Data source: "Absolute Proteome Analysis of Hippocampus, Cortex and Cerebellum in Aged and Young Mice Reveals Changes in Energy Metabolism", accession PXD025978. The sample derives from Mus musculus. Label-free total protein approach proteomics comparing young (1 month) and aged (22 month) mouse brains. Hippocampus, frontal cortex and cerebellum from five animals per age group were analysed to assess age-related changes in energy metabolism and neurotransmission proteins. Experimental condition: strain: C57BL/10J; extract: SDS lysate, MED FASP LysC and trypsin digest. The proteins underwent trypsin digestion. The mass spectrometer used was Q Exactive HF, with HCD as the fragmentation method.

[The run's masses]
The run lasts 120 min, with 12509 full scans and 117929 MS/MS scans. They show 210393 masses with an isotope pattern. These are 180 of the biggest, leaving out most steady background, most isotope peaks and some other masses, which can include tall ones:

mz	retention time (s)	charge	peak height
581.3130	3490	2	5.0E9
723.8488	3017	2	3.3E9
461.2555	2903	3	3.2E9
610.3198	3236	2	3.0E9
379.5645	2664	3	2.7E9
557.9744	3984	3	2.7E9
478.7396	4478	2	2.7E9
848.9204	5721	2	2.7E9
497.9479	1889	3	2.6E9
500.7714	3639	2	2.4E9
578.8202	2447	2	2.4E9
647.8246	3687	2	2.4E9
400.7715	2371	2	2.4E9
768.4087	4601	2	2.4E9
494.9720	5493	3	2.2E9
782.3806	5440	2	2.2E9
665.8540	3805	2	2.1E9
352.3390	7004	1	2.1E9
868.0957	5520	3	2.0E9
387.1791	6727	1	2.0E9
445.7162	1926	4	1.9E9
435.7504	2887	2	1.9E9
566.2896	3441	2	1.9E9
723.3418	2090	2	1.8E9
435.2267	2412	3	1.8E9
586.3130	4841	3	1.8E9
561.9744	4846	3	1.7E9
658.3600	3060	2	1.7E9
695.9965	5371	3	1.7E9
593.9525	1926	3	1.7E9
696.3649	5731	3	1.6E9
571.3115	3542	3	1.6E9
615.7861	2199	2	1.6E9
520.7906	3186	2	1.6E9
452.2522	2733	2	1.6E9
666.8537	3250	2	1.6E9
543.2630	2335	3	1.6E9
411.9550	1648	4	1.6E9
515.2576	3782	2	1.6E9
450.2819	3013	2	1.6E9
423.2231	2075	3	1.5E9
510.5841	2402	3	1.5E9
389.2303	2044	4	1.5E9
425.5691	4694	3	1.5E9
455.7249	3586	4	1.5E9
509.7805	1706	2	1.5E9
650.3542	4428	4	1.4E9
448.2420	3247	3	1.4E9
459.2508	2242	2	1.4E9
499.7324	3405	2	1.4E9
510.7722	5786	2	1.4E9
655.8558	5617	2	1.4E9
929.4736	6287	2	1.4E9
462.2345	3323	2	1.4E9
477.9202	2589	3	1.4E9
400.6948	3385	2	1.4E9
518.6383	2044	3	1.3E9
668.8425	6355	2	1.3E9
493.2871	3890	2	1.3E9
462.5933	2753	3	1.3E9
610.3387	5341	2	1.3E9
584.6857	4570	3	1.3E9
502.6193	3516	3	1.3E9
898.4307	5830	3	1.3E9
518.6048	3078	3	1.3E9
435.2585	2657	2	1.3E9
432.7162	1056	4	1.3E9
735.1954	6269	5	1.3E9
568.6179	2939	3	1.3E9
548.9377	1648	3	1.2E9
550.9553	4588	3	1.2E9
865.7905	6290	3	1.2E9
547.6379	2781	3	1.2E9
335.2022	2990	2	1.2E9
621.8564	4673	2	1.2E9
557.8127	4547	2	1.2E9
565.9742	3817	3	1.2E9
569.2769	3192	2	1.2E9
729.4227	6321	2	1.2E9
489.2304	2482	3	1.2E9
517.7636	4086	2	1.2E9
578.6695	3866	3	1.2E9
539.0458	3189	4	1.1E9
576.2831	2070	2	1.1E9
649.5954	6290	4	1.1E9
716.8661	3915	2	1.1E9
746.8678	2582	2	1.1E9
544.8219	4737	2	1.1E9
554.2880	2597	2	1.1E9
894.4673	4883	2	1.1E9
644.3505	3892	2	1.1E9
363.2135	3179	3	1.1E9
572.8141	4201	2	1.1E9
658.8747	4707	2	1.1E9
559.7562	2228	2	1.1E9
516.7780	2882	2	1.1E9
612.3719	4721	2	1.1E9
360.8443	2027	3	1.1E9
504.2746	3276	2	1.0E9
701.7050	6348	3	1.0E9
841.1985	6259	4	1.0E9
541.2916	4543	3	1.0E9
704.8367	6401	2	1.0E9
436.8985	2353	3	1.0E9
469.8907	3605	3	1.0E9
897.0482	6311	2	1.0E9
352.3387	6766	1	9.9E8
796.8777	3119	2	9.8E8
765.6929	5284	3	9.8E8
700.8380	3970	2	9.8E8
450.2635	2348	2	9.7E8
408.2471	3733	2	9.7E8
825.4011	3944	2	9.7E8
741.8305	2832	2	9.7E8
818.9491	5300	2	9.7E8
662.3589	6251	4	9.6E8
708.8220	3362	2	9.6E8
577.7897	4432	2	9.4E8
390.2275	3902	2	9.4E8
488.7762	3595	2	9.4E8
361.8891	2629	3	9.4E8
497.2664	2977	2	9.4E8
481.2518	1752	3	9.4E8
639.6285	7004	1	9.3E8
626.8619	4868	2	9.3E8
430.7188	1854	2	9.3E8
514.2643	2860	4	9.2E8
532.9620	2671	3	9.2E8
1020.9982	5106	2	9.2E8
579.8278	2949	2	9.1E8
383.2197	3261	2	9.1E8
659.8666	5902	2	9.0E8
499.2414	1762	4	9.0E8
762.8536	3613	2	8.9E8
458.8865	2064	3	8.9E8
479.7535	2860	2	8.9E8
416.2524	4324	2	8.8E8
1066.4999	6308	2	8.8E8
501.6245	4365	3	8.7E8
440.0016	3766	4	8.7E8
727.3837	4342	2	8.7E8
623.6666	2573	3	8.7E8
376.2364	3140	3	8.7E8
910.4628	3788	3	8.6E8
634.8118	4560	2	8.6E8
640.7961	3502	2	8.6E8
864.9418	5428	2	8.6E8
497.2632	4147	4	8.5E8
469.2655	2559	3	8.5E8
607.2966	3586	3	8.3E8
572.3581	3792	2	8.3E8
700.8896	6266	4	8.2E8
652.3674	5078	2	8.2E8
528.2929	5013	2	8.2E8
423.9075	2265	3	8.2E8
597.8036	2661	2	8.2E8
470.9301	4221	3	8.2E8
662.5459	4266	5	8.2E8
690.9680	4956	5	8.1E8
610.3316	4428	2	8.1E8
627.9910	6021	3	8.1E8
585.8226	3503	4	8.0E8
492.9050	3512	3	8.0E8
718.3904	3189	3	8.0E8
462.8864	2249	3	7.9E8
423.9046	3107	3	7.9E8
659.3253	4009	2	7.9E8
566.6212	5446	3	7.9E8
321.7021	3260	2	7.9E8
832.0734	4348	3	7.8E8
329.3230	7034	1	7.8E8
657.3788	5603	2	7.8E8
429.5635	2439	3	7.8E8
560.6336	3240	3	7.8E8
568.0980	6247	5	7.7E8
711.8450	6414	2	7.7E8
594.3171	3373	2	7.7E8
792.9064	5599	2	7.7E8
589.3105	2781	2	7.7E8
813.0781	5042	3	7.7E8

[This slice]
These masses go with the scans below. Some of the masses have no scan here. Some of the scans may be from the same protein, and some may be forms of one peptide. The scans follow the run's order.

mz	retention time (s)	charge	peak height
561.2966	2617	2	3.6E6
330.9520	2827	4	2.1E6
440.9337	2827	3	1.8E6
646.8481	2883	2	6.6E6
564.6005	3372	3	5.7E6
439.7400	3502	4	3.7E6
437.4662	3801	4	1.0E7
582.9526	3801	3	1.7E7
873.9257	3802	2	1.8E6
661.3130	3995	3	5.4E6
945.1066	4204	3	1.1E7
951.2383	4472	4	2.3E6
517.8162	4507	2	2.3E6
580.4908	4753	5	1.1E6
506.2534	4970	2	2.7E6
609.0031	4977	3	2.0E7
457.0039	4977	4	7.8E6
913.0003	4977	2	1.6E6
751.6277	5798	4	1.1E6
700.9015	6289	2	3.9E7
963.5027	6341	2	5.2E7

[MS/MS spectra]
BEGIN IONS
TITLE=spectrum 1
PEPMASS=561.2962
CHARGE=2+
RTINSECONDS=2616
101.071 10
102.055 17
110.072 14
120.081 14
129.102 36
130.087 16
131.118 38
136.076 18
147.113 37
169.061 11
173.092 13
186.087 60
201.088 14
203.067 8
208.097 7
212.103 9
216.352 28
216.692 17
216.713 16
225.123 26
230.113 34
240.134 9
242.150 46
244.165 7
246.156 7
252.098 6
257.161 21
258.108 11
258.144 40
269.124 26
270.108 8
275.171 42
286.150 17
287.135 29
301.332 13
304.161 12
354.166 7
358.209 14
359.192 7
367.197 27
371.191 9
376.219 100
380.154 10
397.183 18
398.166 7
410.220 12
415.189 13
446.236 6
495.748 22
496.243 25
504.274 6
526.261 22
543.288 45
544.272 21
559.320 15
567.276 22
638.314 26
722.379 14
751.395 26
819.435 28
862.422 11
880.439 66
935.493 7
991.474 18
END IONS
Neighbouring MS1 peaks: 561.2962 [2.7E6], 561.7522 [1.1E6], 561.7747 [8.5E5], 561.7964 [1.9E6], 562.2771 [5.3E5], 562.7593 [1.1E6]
Likeliest peptide: LQELAAEGYK [almost certain, 99%]
From: Bifunctional polynucleotide phosphatase/kinase (Pnkp, Q9JLV6)
Identified fragments: immonium Q (101.071); immonium E (102.055); y1-H2O (129.102); y1-NH3 (130.087); immonium Y (136.076); y1 (147.113); b2-NH3 (225.123); b2 (242.150); internal AEG (258.108); b3-NH3 (354.166); y3 (367.197); b3 (371.191); y9-H2O++ (495.748); y4 (496.243); y5 (567.276); y6 (638.314); y7 (751.395); y8-H2O (862.422); y8 (880.439); y9-NH3 (991.474)

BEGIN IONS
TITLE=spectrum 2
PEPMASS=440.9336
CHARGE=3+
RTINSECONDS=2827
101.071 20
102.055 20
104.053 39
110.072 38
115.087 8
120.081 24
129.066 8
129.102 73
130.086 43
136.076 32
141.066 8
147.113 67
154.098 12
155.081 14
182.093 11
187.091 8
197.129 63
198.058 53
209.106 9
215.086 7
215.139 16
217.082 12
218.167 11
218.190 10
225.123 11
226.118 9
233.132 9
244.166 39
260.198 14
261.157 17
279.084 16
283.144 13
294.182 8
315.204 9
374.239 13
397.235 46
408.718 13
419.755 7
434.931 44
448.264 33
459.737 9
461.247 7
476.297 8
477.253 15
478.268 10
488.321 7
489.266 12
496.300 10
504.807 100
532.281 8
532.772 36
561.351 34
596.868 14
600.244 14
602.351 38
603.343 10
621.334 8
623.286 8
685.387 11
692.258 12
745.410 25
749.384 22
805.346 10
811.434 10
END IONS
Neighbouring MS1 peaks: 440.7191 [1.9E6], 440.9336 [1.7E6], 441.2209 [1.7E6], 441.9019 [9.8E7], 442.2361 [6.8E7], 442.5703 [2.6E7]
Likeliest peptide: QAIGIRGHSLRI [almost certain, 99%]
From: Protein FAM151B (Fam151b, D3YUE4)
Identified fragments: a1 (101.071); immonium H (110.072); b2-H2O (182.093); y7++ (419.755); precursor-H2O+++ (434.931); y8++ (476.297); y4 (488.321); y9++ (504.807); y10++ (561.351); y11++ (596.868)
Apparently also in the isolation window: MM(ox)LDLNK, charge 2, m/z 440.72; its peaks: y1 (147.113); y2 (261.157); b2 (279.084); y3 (374.239); y4 (489.266); y5 (602.351); y6 (749.384)

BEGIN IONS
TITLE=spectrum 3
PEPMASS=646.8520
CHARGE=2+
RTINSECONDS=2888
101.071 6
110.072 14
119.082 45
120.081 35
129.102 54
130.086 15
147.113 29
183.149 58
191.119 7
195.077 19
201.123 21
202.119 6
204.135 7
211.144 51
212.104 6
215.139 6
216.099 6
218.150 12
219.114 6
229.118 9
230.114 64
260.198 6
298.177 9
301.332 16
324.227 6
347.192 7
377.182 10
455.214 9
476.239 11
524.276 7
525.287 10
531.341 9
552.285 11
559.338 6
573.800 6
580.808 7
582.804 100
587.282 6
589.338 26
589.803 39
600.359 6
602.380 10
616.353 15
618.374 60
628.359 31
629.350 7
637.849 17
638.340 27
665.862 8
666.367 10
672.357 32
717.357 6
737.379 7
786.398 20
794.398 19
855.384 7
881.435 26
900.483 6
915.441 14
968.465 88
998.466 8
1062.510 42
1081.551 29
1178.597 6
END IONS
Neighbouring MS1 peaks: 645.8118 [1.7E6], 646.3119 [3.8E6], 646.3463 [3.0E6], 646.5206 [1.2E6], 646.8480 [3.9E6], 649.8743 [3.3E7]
Likeliest peptide: LPISSGSTSSSRI isolated at M+1 [highly likely, 90%]
From: Adhesion G-protein coupled receptor G1 (Adgrg1, Q8K209)
Identified fragments: a2 (183.149); b2 (211.144); internal PIS (298.177); b3 (324.227); b12++ (580.808); y12++ (589.803); y7 (737.379); y8 (794.398); y9 (881.435); y10 (968.465); y11 (1081.551); y12 (1178.597)

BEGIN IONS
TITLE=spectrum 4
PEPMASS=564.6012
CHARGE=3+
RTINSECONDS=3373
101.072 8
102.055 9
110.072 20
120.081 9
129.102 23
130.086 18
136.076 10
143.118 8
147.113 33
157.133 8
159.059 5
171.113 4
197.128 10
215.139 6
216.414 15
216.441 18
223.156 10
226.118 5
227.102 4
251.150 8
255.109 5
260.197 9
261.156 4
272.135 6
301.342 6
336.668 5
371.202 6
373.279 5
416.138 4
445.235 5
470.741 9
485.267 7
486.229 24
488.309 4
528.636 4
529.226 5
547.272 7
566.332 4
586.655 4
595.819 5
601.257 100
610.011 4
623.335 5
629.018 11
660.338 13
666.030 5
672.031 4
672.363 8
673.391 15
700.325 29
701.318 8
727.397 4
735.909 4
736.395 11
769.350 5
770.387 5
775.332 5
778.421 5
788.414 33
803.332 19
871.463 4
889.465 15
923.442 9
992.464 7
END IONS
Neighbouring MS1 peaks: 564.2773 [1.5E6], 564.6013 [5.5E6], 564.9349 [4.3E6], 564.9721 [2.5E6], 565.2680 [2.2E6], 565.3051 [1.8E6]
Likeliest peptide: MAACAGGPGSWSENILK [highly likely, 90%]
From: Protein FAM151B (Fam151b, D3YUE4)
Identified fragments: immonium E (102.055); y1-H2O (129.102); y1-NH3 (130.086); y1 (147.113); y2 (260.197); y3 (373.279); y7++ (445.235); y14-NH3++ (701.318); b10 (803.332); y7-H2O (871.463); y7 (889.465)

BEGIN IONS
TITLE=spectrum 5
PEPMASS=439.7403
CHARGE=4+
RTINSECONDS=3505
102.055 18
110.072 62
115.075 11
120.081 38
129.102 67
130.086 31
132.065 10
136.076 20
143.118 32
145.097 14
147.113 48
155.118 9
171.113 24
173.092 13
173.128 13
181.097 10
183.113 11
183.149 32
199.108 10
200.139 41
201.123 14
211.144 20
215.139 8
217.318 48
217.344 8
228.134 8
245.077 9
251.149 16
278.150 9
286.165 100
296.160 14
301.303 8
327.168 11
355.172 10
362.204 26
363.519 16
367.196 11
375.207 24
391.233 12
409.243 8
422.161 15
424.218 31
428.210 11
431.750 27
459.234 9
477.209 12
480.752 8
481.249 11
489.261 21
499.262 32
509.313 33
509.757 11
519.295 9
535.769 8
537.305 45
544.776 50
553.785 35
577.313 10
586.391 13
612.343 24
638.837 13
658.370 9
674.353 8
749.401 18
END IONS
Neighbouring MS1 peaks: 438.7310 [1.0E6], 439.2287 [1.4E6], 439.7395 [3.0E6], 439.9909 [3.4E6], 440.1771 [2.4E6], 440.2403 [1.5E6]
Likeliest peptide: LPPTAGLEDLHIHSQK [almost certain, 99%]
From: Adhesion G-protein coupled receptor G1 (Adgrg1, Q8K209)
Identified fragments: immonium E (102.055); immonium H (110.072); y1-H2O (129.102); y1-NH3 (130.086); internal GL-CO (143.118); y1 (147.113); internal GL (171.113); y3-NH3++ (173.092); internal PT-H2O (181.097); a2 (183.149); internal PT (199.108); b2 (211.144); internal ED (245.077); internal LH (251.149); internal PPT-H2O (278.150); internal PPT (296.160); internal PTAG (327.168); y3 (362.204); internal PPTA (367.196); y6++ (375.207); b4-H2O (391.233); b4 (409.243); internal PPTAG (424.218); y7++ (431.750); y8-NH3++ (480.752); y4-H2O (481.249); y8++ (489.261); y4 (499.262); b6-H2O (519.295); b6 (537.305); y9-H2O++ (544.776); y9++ (553.785); y5 (612.343); y11++ (638.837); y12++ (674.353); y6 (749.401)

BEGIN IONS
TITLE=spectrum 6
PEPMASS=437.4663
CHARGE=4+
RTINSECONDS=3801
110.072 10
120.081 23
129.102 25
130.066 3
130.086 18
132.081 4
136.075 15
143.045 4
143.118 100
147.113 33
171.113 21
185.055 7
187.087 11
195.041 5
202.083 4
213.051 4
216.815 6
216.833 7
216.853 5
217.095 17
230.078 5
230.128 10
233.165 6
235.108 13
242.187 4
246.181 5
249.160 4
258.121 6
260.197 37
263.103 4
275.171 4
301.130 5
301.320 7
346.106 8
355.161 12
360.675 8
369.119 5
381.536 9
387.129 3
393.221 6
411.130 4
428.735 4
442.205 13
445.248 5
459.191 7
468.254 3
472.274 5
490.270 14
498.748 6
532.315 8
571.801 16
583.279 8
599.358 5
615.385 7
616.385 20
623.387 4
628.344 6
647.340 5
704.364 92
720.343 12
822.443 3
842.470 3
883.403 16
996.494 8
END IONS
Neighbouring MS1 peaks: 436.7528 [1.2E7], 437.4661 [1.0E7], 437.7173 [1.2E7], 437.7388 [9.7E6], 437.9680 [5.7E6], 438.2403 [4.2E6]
Likeliest peptide: DNDFIYHDRVPDLK [almost certain, 99%]
From: Programmed cell death 6-interacting protein (Pdcd6ip, Q9WU78)
Identified fragments: immonium H (110.072); immonium F (120.081); y1-H2O (129.102); y1-NH3 (130.086); immonium Y (136.075); y1 (147.113); a2 (202.083); b2-NH3 (213.051); b2 (230.078); y2-H2O (242.187); y2 (260.197); y9+++ (381.536); y11+++ (468.254); y4 (472.274); y8++ (490.270); y9++ (571.801); y10++ (628.344); y7 (842.470)

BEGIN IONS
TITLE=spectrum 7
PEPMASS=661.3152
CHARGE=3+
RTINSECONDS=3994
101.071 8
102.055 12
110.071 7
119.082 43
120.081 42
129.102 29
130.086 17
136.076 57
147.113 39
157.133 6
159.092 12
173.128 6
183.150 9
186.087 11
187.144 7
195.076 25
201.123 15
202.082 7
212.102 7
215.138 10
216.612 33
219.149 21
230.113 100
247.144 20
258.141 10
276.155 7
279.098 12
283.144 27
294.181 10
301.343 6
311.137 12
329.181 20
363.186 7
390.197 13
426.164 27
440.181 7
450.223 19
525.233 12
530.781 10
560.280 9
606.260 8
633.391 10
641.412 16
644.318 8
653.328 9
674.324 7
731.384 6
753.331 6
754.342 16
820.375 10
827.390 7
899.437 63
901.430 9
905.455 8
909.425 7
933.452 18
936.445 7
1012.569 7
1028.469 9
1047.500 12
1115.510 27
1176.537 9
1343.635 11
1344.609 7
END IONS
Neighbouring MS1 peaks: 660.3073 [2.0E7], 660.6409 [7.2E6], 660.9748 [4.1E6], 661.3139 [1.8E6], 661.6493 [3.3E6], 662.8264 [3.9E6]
Likeliest peptide: TQVFYDISEPQNHEFK [almost certain, 99%]
From: Protein FAM151B (Fam151b, D3YUE4)
Identified fragments: immonium Q (101.071); immonium E (102.055); immonium H (110.071); immonium F (120.081); y1-H2O (129.102); y1-NH3 (130.086); immonium Y (136.076); y1 (147.113); internal IS-CO (173.128); internal IS (201.123); b2-H2O (212.102); internal VF-CO (219.149); b2 (230.113); internal VF (247.144); internal YD (279.098); internal FY-CO (283.144); y2 (294.181); internal FY (311.137); b3 (329.181); internal FYD (426.164); y7++ (450.223); internal VFYD (525.233); y4 (560.280); internal PQNHE (606.260); y5 (674.324); internal PQNHEF (753.331); b6 (754.342); y13++ (827.390); y7 (899.437); b8-H2O (936.445); y8 (1028.469); y9 (1115.510); y11 (1343.635)

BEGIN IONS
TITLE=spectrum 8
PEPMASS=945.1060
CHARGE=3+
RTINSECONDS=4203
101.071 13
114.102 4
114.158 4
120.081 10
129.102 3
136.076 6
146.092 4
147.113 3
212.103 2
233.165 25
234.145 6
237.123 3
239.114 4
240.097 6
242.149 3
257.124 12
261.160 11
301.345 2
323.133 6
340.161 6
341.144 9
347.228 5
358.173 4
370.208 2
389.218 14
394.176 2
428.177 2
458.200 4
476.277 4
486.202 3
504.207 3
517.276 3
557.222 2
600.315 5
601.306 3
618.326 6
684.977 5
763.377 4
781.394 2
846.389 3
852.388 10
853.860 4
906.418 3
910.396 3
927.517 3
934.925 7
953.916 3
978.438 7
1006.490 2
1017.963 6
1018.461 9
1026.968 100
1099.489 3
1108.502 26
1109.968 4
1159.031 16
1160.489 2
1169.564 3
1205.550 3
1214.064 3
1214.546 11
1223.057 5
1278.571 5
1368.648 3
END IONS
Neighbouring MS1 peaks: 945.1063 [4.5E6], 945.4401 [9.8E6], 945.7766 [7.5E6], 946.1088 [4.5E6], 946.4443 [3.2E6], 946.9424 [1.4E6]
Likeliest peptide: FIQQTYPSGGEEQAQYCRAAEELSK [almost certain, 99%]
From: Programmed cell death 6-interacting protein (Pdcd6ip, Q9WU78)
Identified fragments: immonium Q (101.071); immonium F (120.081); y1-H2O (129.102); immonium Y (136.076); y1 (147.113); a2 (233.165); y2 (234.145); internal IQ (242.149); internal QQ (257.124); b2 (261.160); internal QQT-H2O (340.161); y3 (347.228); internal QQT (358.173); internal IQQ (370.208); b3 (389.218); internal PSGGE (428.177); y4 (476.277); b4 (517.276); internal PSGGEE (557.222); b5-H2O (600.315); b5-NH3 (601.306); b5 (618.326); b6-H2O (763.377); b6 (781.394); y16++ (906.418); y17++ (934.925); y18++ (978.438); y9 (1006.490); y19-H2O++ (1017.963); y19-NH3++ (1018.461); y19++ (1026.968); y20-H2O++ (1099.489); y20++ (1108.502); y21++ (1159.031); y10 (1169.564); y22-H2O++ (1214.064); y22-NH3++ (1214.546); y22++ (1223.057); y23-NH3++ (1278.571); y12 (1368.648)

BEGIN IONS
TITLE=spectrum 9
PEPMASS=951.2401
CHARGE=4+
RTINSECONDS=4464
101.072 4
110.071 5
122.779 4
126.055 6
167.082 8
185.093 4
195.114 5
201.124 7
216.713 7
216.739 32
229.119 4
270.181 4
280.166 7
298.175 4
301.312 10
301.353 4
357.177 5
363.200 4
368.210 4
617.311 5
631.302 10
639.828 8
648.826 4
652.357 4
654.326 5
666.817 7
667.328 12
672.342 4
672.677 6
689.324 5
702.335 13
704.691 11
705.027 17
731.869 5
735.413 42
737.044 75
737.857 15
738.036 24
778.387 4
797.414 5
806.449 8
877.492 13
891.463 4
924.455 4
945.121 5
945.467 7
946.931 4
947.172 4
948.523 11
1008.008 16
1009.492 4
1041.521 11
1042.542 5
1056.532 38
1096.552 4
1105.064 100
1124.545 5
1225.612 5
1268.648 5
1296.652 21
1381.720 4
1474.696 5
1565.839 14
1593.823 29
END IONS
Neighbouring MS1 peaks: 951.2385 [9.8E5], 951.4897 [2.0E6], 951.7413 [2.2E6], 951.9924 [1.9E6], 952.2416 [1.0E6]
Likeliest peptide: DLQQSIAREPSAPSIPPPAYQSSPAAGHAAAPPTPAPR [highly likely, 90%]
From: Programmed cell death 6-interacting protein (Pdcd6ip, Q9WU78)
Identified fragments: immonium Q (101.072); immonium H (110.071); internal PS-H2O (167.082); internal PS (185.093); internal PP (195.114); a2 (201.124); b2 (229.119); internal PSI-H2O (280.166); internal PSI (298.175); b3 (357.177); internal PPPA (363.200); y7++ (368.210); b12-H2O++ (639.828); b12++ (648.826); internal PPPAYQ (654.326); y21+++ (672.342); y21+++ M+1 (672.677); y22+++ (704.691); y22+++ M+1 (705.027); b14-H2O++ (731.869); y7 (735.413); y23+++ (737.044); b15++ (797.414); y8 (806.449); y9 (877.492); y10 (948.523); y21++ (1008.008); b9 (1041.521); y22++ (1056.532); y23-NH3++ (1096.552); y23++ (1105.064); b11 (1225.612); b12 (1296.652); y15 (1381.720); b15 (1593.823)

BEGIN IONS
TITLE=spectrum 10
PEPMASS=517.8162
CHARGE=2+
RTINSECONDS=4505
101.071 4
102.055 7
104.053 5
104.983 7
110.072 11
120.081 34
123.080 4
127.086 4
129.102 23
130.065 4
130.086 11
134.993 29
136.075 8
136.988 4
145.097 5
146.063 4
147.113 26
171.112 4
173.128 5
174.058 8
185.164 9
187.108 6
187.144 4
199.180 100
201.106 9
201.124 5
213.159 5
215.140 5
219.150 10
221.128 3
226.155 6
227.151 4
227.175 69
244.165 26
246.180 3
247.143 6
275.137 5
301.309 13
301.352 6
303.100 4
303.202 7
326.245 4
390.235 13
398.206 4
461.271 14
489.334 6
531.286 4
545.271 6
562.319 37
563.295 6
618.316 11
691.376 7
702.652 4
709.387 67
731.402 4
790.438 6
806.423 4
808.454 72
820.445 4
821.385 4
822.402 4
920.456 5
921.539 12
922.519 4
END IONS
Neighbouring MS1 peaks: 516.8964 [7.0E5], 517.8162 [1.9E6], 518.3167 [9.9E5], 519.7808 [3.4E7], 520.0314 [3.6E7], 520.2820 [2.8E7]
Likeliest peptide: LLVFTASGVK [almost certain, 99%]
From: Bifunctional polynucleotide phosphatase/kinase (Pnkp, Q9JLV6)
Identified fragments: immonium F (120.081); y1-H2O (129.102); y1-NH3 (130.086); y1 (147.113); internal LV-CO (185.164); a2 (199.180); internal LV (213.159); internal VF-CO (219.150); b2 (227.175); y2 (246.180); internal VF (247.143); y3 (303.202); b3 (326.245); y4 (390.235); y5 (461.271); y6 (562.319); y7-H2O (691.376); y7 (709.387); y8-H2O (790.438); y8 (808.454); y9 (921.539)

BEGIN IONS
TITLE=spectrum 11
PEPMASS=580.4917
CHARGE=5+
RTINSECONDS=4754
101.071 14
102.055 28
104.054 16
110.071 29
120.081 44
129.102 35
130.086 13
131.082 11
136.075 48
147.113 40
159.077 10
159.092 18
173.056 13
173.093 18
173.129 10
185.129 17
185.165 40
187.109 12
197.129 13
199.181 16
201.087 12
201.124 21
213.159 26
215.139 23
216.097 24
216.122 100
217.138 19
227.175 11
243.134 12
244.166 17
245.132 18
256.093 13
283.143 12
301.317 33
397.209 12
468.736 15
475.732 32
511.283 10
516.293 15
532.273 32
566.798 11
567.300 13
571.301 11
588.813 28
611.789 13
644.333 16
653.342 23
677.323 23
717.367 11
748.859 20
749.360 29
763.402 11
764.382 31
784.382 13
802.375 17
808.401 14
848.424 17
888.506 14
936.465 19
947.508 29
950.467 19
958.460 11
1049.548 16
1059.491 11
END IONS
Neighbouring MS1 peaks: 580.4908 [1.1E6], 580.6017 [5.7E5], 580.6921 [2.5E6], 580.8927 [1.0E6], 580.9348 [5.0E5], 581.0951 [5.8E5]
Likeliest peptide: YFLRNNQITAEDGAEILWSHAANHK [highly likely, 90%]
From: Protein FAM151B (Fam151b, D3YUE4)
Identified fragments: immonium Q (101.071); immonium E (102.055); immonium H (110.071); immonium F (120.081); y1-H2O (129.102); y1-NH3 (130.086); immonium Y (136.075); y1 (147.113); immonium W (159.092); a2 (283.143); b7++ (468.736); y8++ (475.732); y9++ (532.273); b9-H2O++ (566.798); b9-H2O++ M+1 (567.300); y10++ (588.813); y11-H2O++ (644.333); y11++ (653.342); y13++ (717.367); y7 (764.382); b6 (808.401); b7 (936.465); y8 (950.467); b8 (1049.548)

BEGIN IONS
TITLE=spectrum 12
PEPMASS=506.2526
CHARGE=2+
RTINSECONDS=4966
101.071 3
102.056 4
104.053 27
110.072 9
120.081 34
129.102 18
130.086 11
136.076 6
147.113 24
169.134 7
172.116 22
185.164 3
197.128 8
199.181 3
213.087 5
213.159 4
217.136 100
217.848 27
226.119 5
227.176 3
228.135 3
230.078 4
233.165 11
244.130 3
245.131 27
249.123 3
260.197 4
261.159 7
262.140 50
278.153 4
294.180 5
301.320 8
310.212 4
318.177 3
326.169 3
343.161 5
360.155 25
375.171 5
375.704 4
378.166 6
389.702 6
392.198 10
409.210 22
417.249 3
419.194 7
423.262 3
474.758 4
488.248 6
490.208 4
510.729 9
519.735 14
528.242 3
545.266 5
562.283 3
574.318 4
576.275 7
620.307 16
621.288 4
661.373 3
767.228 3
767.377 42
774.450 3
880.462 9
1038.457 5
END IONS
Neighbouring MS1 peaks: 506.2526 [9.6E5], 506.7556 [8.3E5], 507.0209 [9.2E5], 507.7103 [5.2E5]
Likeliest peptide: MLFLDNMK [almost certain, 99%]
From: Protein FAM151B (Fam151b, D3YUE4)
Identified fragments: immonium M (104.053); immonium F (120.081); y1-H2O (129.102); y1-NH3 (130.086); y1 (147.113); a2 (217.136); internal DN (230.078); internal LF-CO (233.165); b2 (245.131); internal LF (261.159); y2 (278.153); internal LDN (343.161); y3-NH3 (375.171); b3 (392.198); b5 (620.307); y6 (767.377); y7 (880.462)

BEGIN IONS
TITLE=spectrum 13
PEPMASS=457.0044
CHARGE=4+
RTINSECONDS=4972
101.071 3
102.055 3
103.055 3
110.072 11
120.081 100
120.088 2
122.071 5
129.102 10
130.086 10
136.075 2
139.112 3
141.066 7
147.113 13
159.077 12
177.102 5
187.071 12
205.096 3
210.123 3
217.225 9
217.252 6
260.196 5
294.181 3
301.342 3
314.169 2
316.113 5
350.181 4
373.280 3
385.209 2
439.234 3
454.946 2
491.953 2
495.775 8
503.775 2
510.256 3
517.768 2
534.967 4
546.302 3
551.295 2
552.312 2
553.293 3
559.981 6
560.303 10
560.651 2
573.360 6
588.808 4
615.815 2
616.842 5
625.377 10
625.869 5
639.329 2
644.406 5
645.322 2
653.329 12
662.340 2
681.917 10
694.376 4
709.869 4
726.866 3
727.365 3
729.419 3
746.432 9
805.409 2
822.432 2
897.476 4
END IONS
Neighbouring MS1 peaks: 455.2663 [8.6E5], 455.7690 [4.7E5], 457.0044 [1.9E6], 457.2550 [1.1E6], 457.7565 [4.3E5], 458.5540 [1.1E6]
Likeliest peptide: FGEEIARLQHAAELIK [almost certain, 99%]
From: Programmed cell death 6-interacting protein (Pdcd6ip, Q9WU78)
Identified fragments: immonium Q (101.071); immonium E (102.055); immonium H (110.072); immonium F (120.081); y1-H2O (129.102); y1-NH3 (130.086); y1 (147.113); internal GE-CO (159.077); a2 (177.102); internal GE (187.071); b2 (205.096); y2 (260.196); internal EIA (314.169); internal GEE (316.113); y3 (373.280); internal AAEL (385.209); y12+++ (454.946); y15+++ (559.981); b15+++ (560.303); y5 (573.360); y11++ (625.377); y6 (644.406); b12++ (662.340); y12++ (681.917); b13++ (726.866); b13++ M+1 (727.365); y13++ (746.432)

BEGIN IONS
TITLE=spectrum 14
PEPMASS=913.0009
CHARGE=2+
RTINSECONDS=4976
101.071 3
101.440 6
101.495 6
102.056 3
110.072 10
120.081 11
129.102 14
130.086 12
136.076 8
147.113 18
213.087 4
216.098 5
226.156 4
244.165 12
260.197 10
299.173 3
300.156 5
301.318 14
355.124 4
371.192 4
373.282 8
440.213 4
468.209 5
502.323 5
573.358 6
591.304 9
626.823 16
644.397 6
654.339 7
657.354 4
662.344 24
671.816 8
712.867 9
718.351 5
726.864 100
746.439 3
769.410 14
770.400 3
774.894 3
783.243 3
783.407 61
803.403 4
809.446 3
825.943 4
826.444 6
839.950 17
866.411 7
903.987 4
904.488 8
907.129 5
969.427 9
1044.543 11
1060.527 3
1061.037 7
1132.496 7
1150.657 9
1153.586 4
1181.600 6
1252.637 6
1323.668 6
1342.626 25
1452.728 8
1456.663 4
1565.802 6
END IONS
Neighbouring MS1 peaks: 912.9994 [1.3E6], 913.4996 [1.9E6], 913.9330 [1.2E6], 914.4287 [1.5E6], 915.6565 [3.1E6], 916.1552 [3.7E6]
Same neutral mass as scan 13, in a different charge state and at about the same time. The peaks in common include scan 13's b12++, b13++, y1, y2, y3, y5, y6 and y13++.
Likeliest peptide: FGEEIARLQHAAELIK [almost certain, 99%]
From: Programmed cell death 6-interacting protein (Pdcd6ip, Q9WU78)
Identified fragments: immonium Q (101.071); immonium E (102.056); immonium H (110.072); immonium F (120.081); y1-H2O (129.102); y1-NH3 (130.086); y1 (147.113); y2 (260.197); y3 (373.282); y4 (502.323); y5 (573.358); b10++ (591.304); b11++ (626.823); y6 (644.397); b12++ (662.344); b13-NH3++ (718.351); b13++ (726.864); y13++ (746.439); b14-NH3++ (774.894); b14++ (783.407); b7 (803.403); b15++ (839.950); precursor-H2O++ (903.987); precursor-NH3++ (904.488); b9 (1044.543); b10 (1181.600); b11 (1252.637); b12 (1323.668); b13 (1452.728); b14 (1565.802)

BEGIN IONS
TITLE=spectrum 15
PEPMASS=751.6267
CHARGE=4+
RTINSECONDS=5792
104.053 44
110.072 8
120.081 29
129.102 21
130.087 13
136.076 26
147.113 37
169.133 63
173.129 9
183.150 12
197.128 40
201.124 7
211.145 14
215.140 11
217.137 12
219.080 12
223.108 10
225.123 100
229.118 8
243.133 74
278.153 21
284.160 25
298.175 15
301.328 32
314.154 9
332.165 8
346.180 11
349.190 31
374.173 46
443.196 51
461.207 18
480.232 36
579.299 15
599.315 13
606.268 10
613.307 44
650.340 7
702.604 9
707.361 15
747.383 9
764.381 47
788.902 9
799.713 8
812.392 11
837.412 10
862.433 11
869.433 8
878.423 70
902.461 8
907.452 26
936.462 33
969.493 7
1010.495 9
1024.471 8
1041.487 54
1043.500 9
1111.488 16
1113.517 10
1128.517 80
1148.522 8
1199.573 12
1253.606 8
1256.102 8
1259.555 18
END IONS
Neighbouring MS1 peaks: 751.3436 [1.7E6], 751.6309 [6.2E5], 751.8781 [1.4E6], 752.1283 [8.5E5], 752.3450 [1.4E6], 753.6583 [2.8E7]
Likeliest peptide: unidentified

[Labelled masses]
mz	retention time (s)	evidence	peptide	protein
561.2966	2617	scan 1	LQELAAEGYK	Pnkp
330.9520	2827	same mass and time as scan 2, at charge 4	QAIGIRGHSLRI	Fam151b
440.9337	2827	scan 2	QAIGIRGHSLRI	Fam151b
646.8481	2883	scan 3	LPISSGSTSSSRI isolated at M+1	Adgrg1
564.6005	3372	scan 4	MAACAGGPGSWSENILK	Fam151b
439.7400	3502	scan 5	LPPTAGLEDLHIHSQK	Adgrg1
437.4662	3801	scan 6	DNDFIYHDRVPDLK	Pdcd6ip
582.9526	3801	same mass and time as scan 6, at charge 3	DNDFIYHDRVPDLK	Pdcd6ip
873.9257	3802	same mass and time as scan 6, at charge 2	DNDFIYHDRVPDLK	Pdcd6ip
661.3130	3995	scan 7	TQVFYDISEPQNHEFK	Fam151b
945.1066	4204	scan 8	FIQQTYPSGGEEQAQYCRAAEELSK	Pdcd6ip
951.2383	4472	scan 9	DLQQSIAREPSAPSIPPPAYQSSPAAGHAAAPPTPAPR	Pdcd6ip
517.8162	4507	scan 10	LLVFTASGVK	Pnkp
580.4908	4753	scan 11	YFLRNNQITAEDGAEILWSHAANHK	Fam151b
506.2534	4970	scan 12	MLFLDNMK	Fam151b
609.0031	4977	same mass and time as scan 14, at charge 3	FGEEIARLQHAAELIK	Pdcd6ip
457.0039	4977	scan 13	FGEEIARLQHAAELIK	Pdcd6ip
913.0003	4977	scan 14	FGEEIARLQHAAELIK	Pdcd6ip
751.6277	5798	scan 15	unassigned	-
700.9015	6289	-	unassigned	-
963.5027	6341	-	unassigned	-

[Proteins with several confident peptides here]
- Scans 1 and 10: 2 peptides of Bifunctional polynucleotide phosphatase/kinase (Pnkp, Q9JLV6). These scans cover residues 152-161 and 202-211 of its 522 residues.
- Scans 2, 4, 7, 11 and 12: 5 peptides of Protein FAM151B (Fam151b, D3YUE4). These scans cover residues 1-42, 114-121 and 252-279 of its 279 residues.
- Scans 3 and 5: 2 peptides of Adhesion G-protein coupled receptor G1 (Adgrg1, Q8K209). These scans cover residues 240-255 and 675-687 of its 687 residues.
- Scans 6, 8, 9, 13 and 14: 4 peptides of Programmed cell death 6-interacting protein (Pdcd6ip, Q9WU78). These scans cover residues 24-48, 270-285, 314-327 and 708-745 of its 869 residues.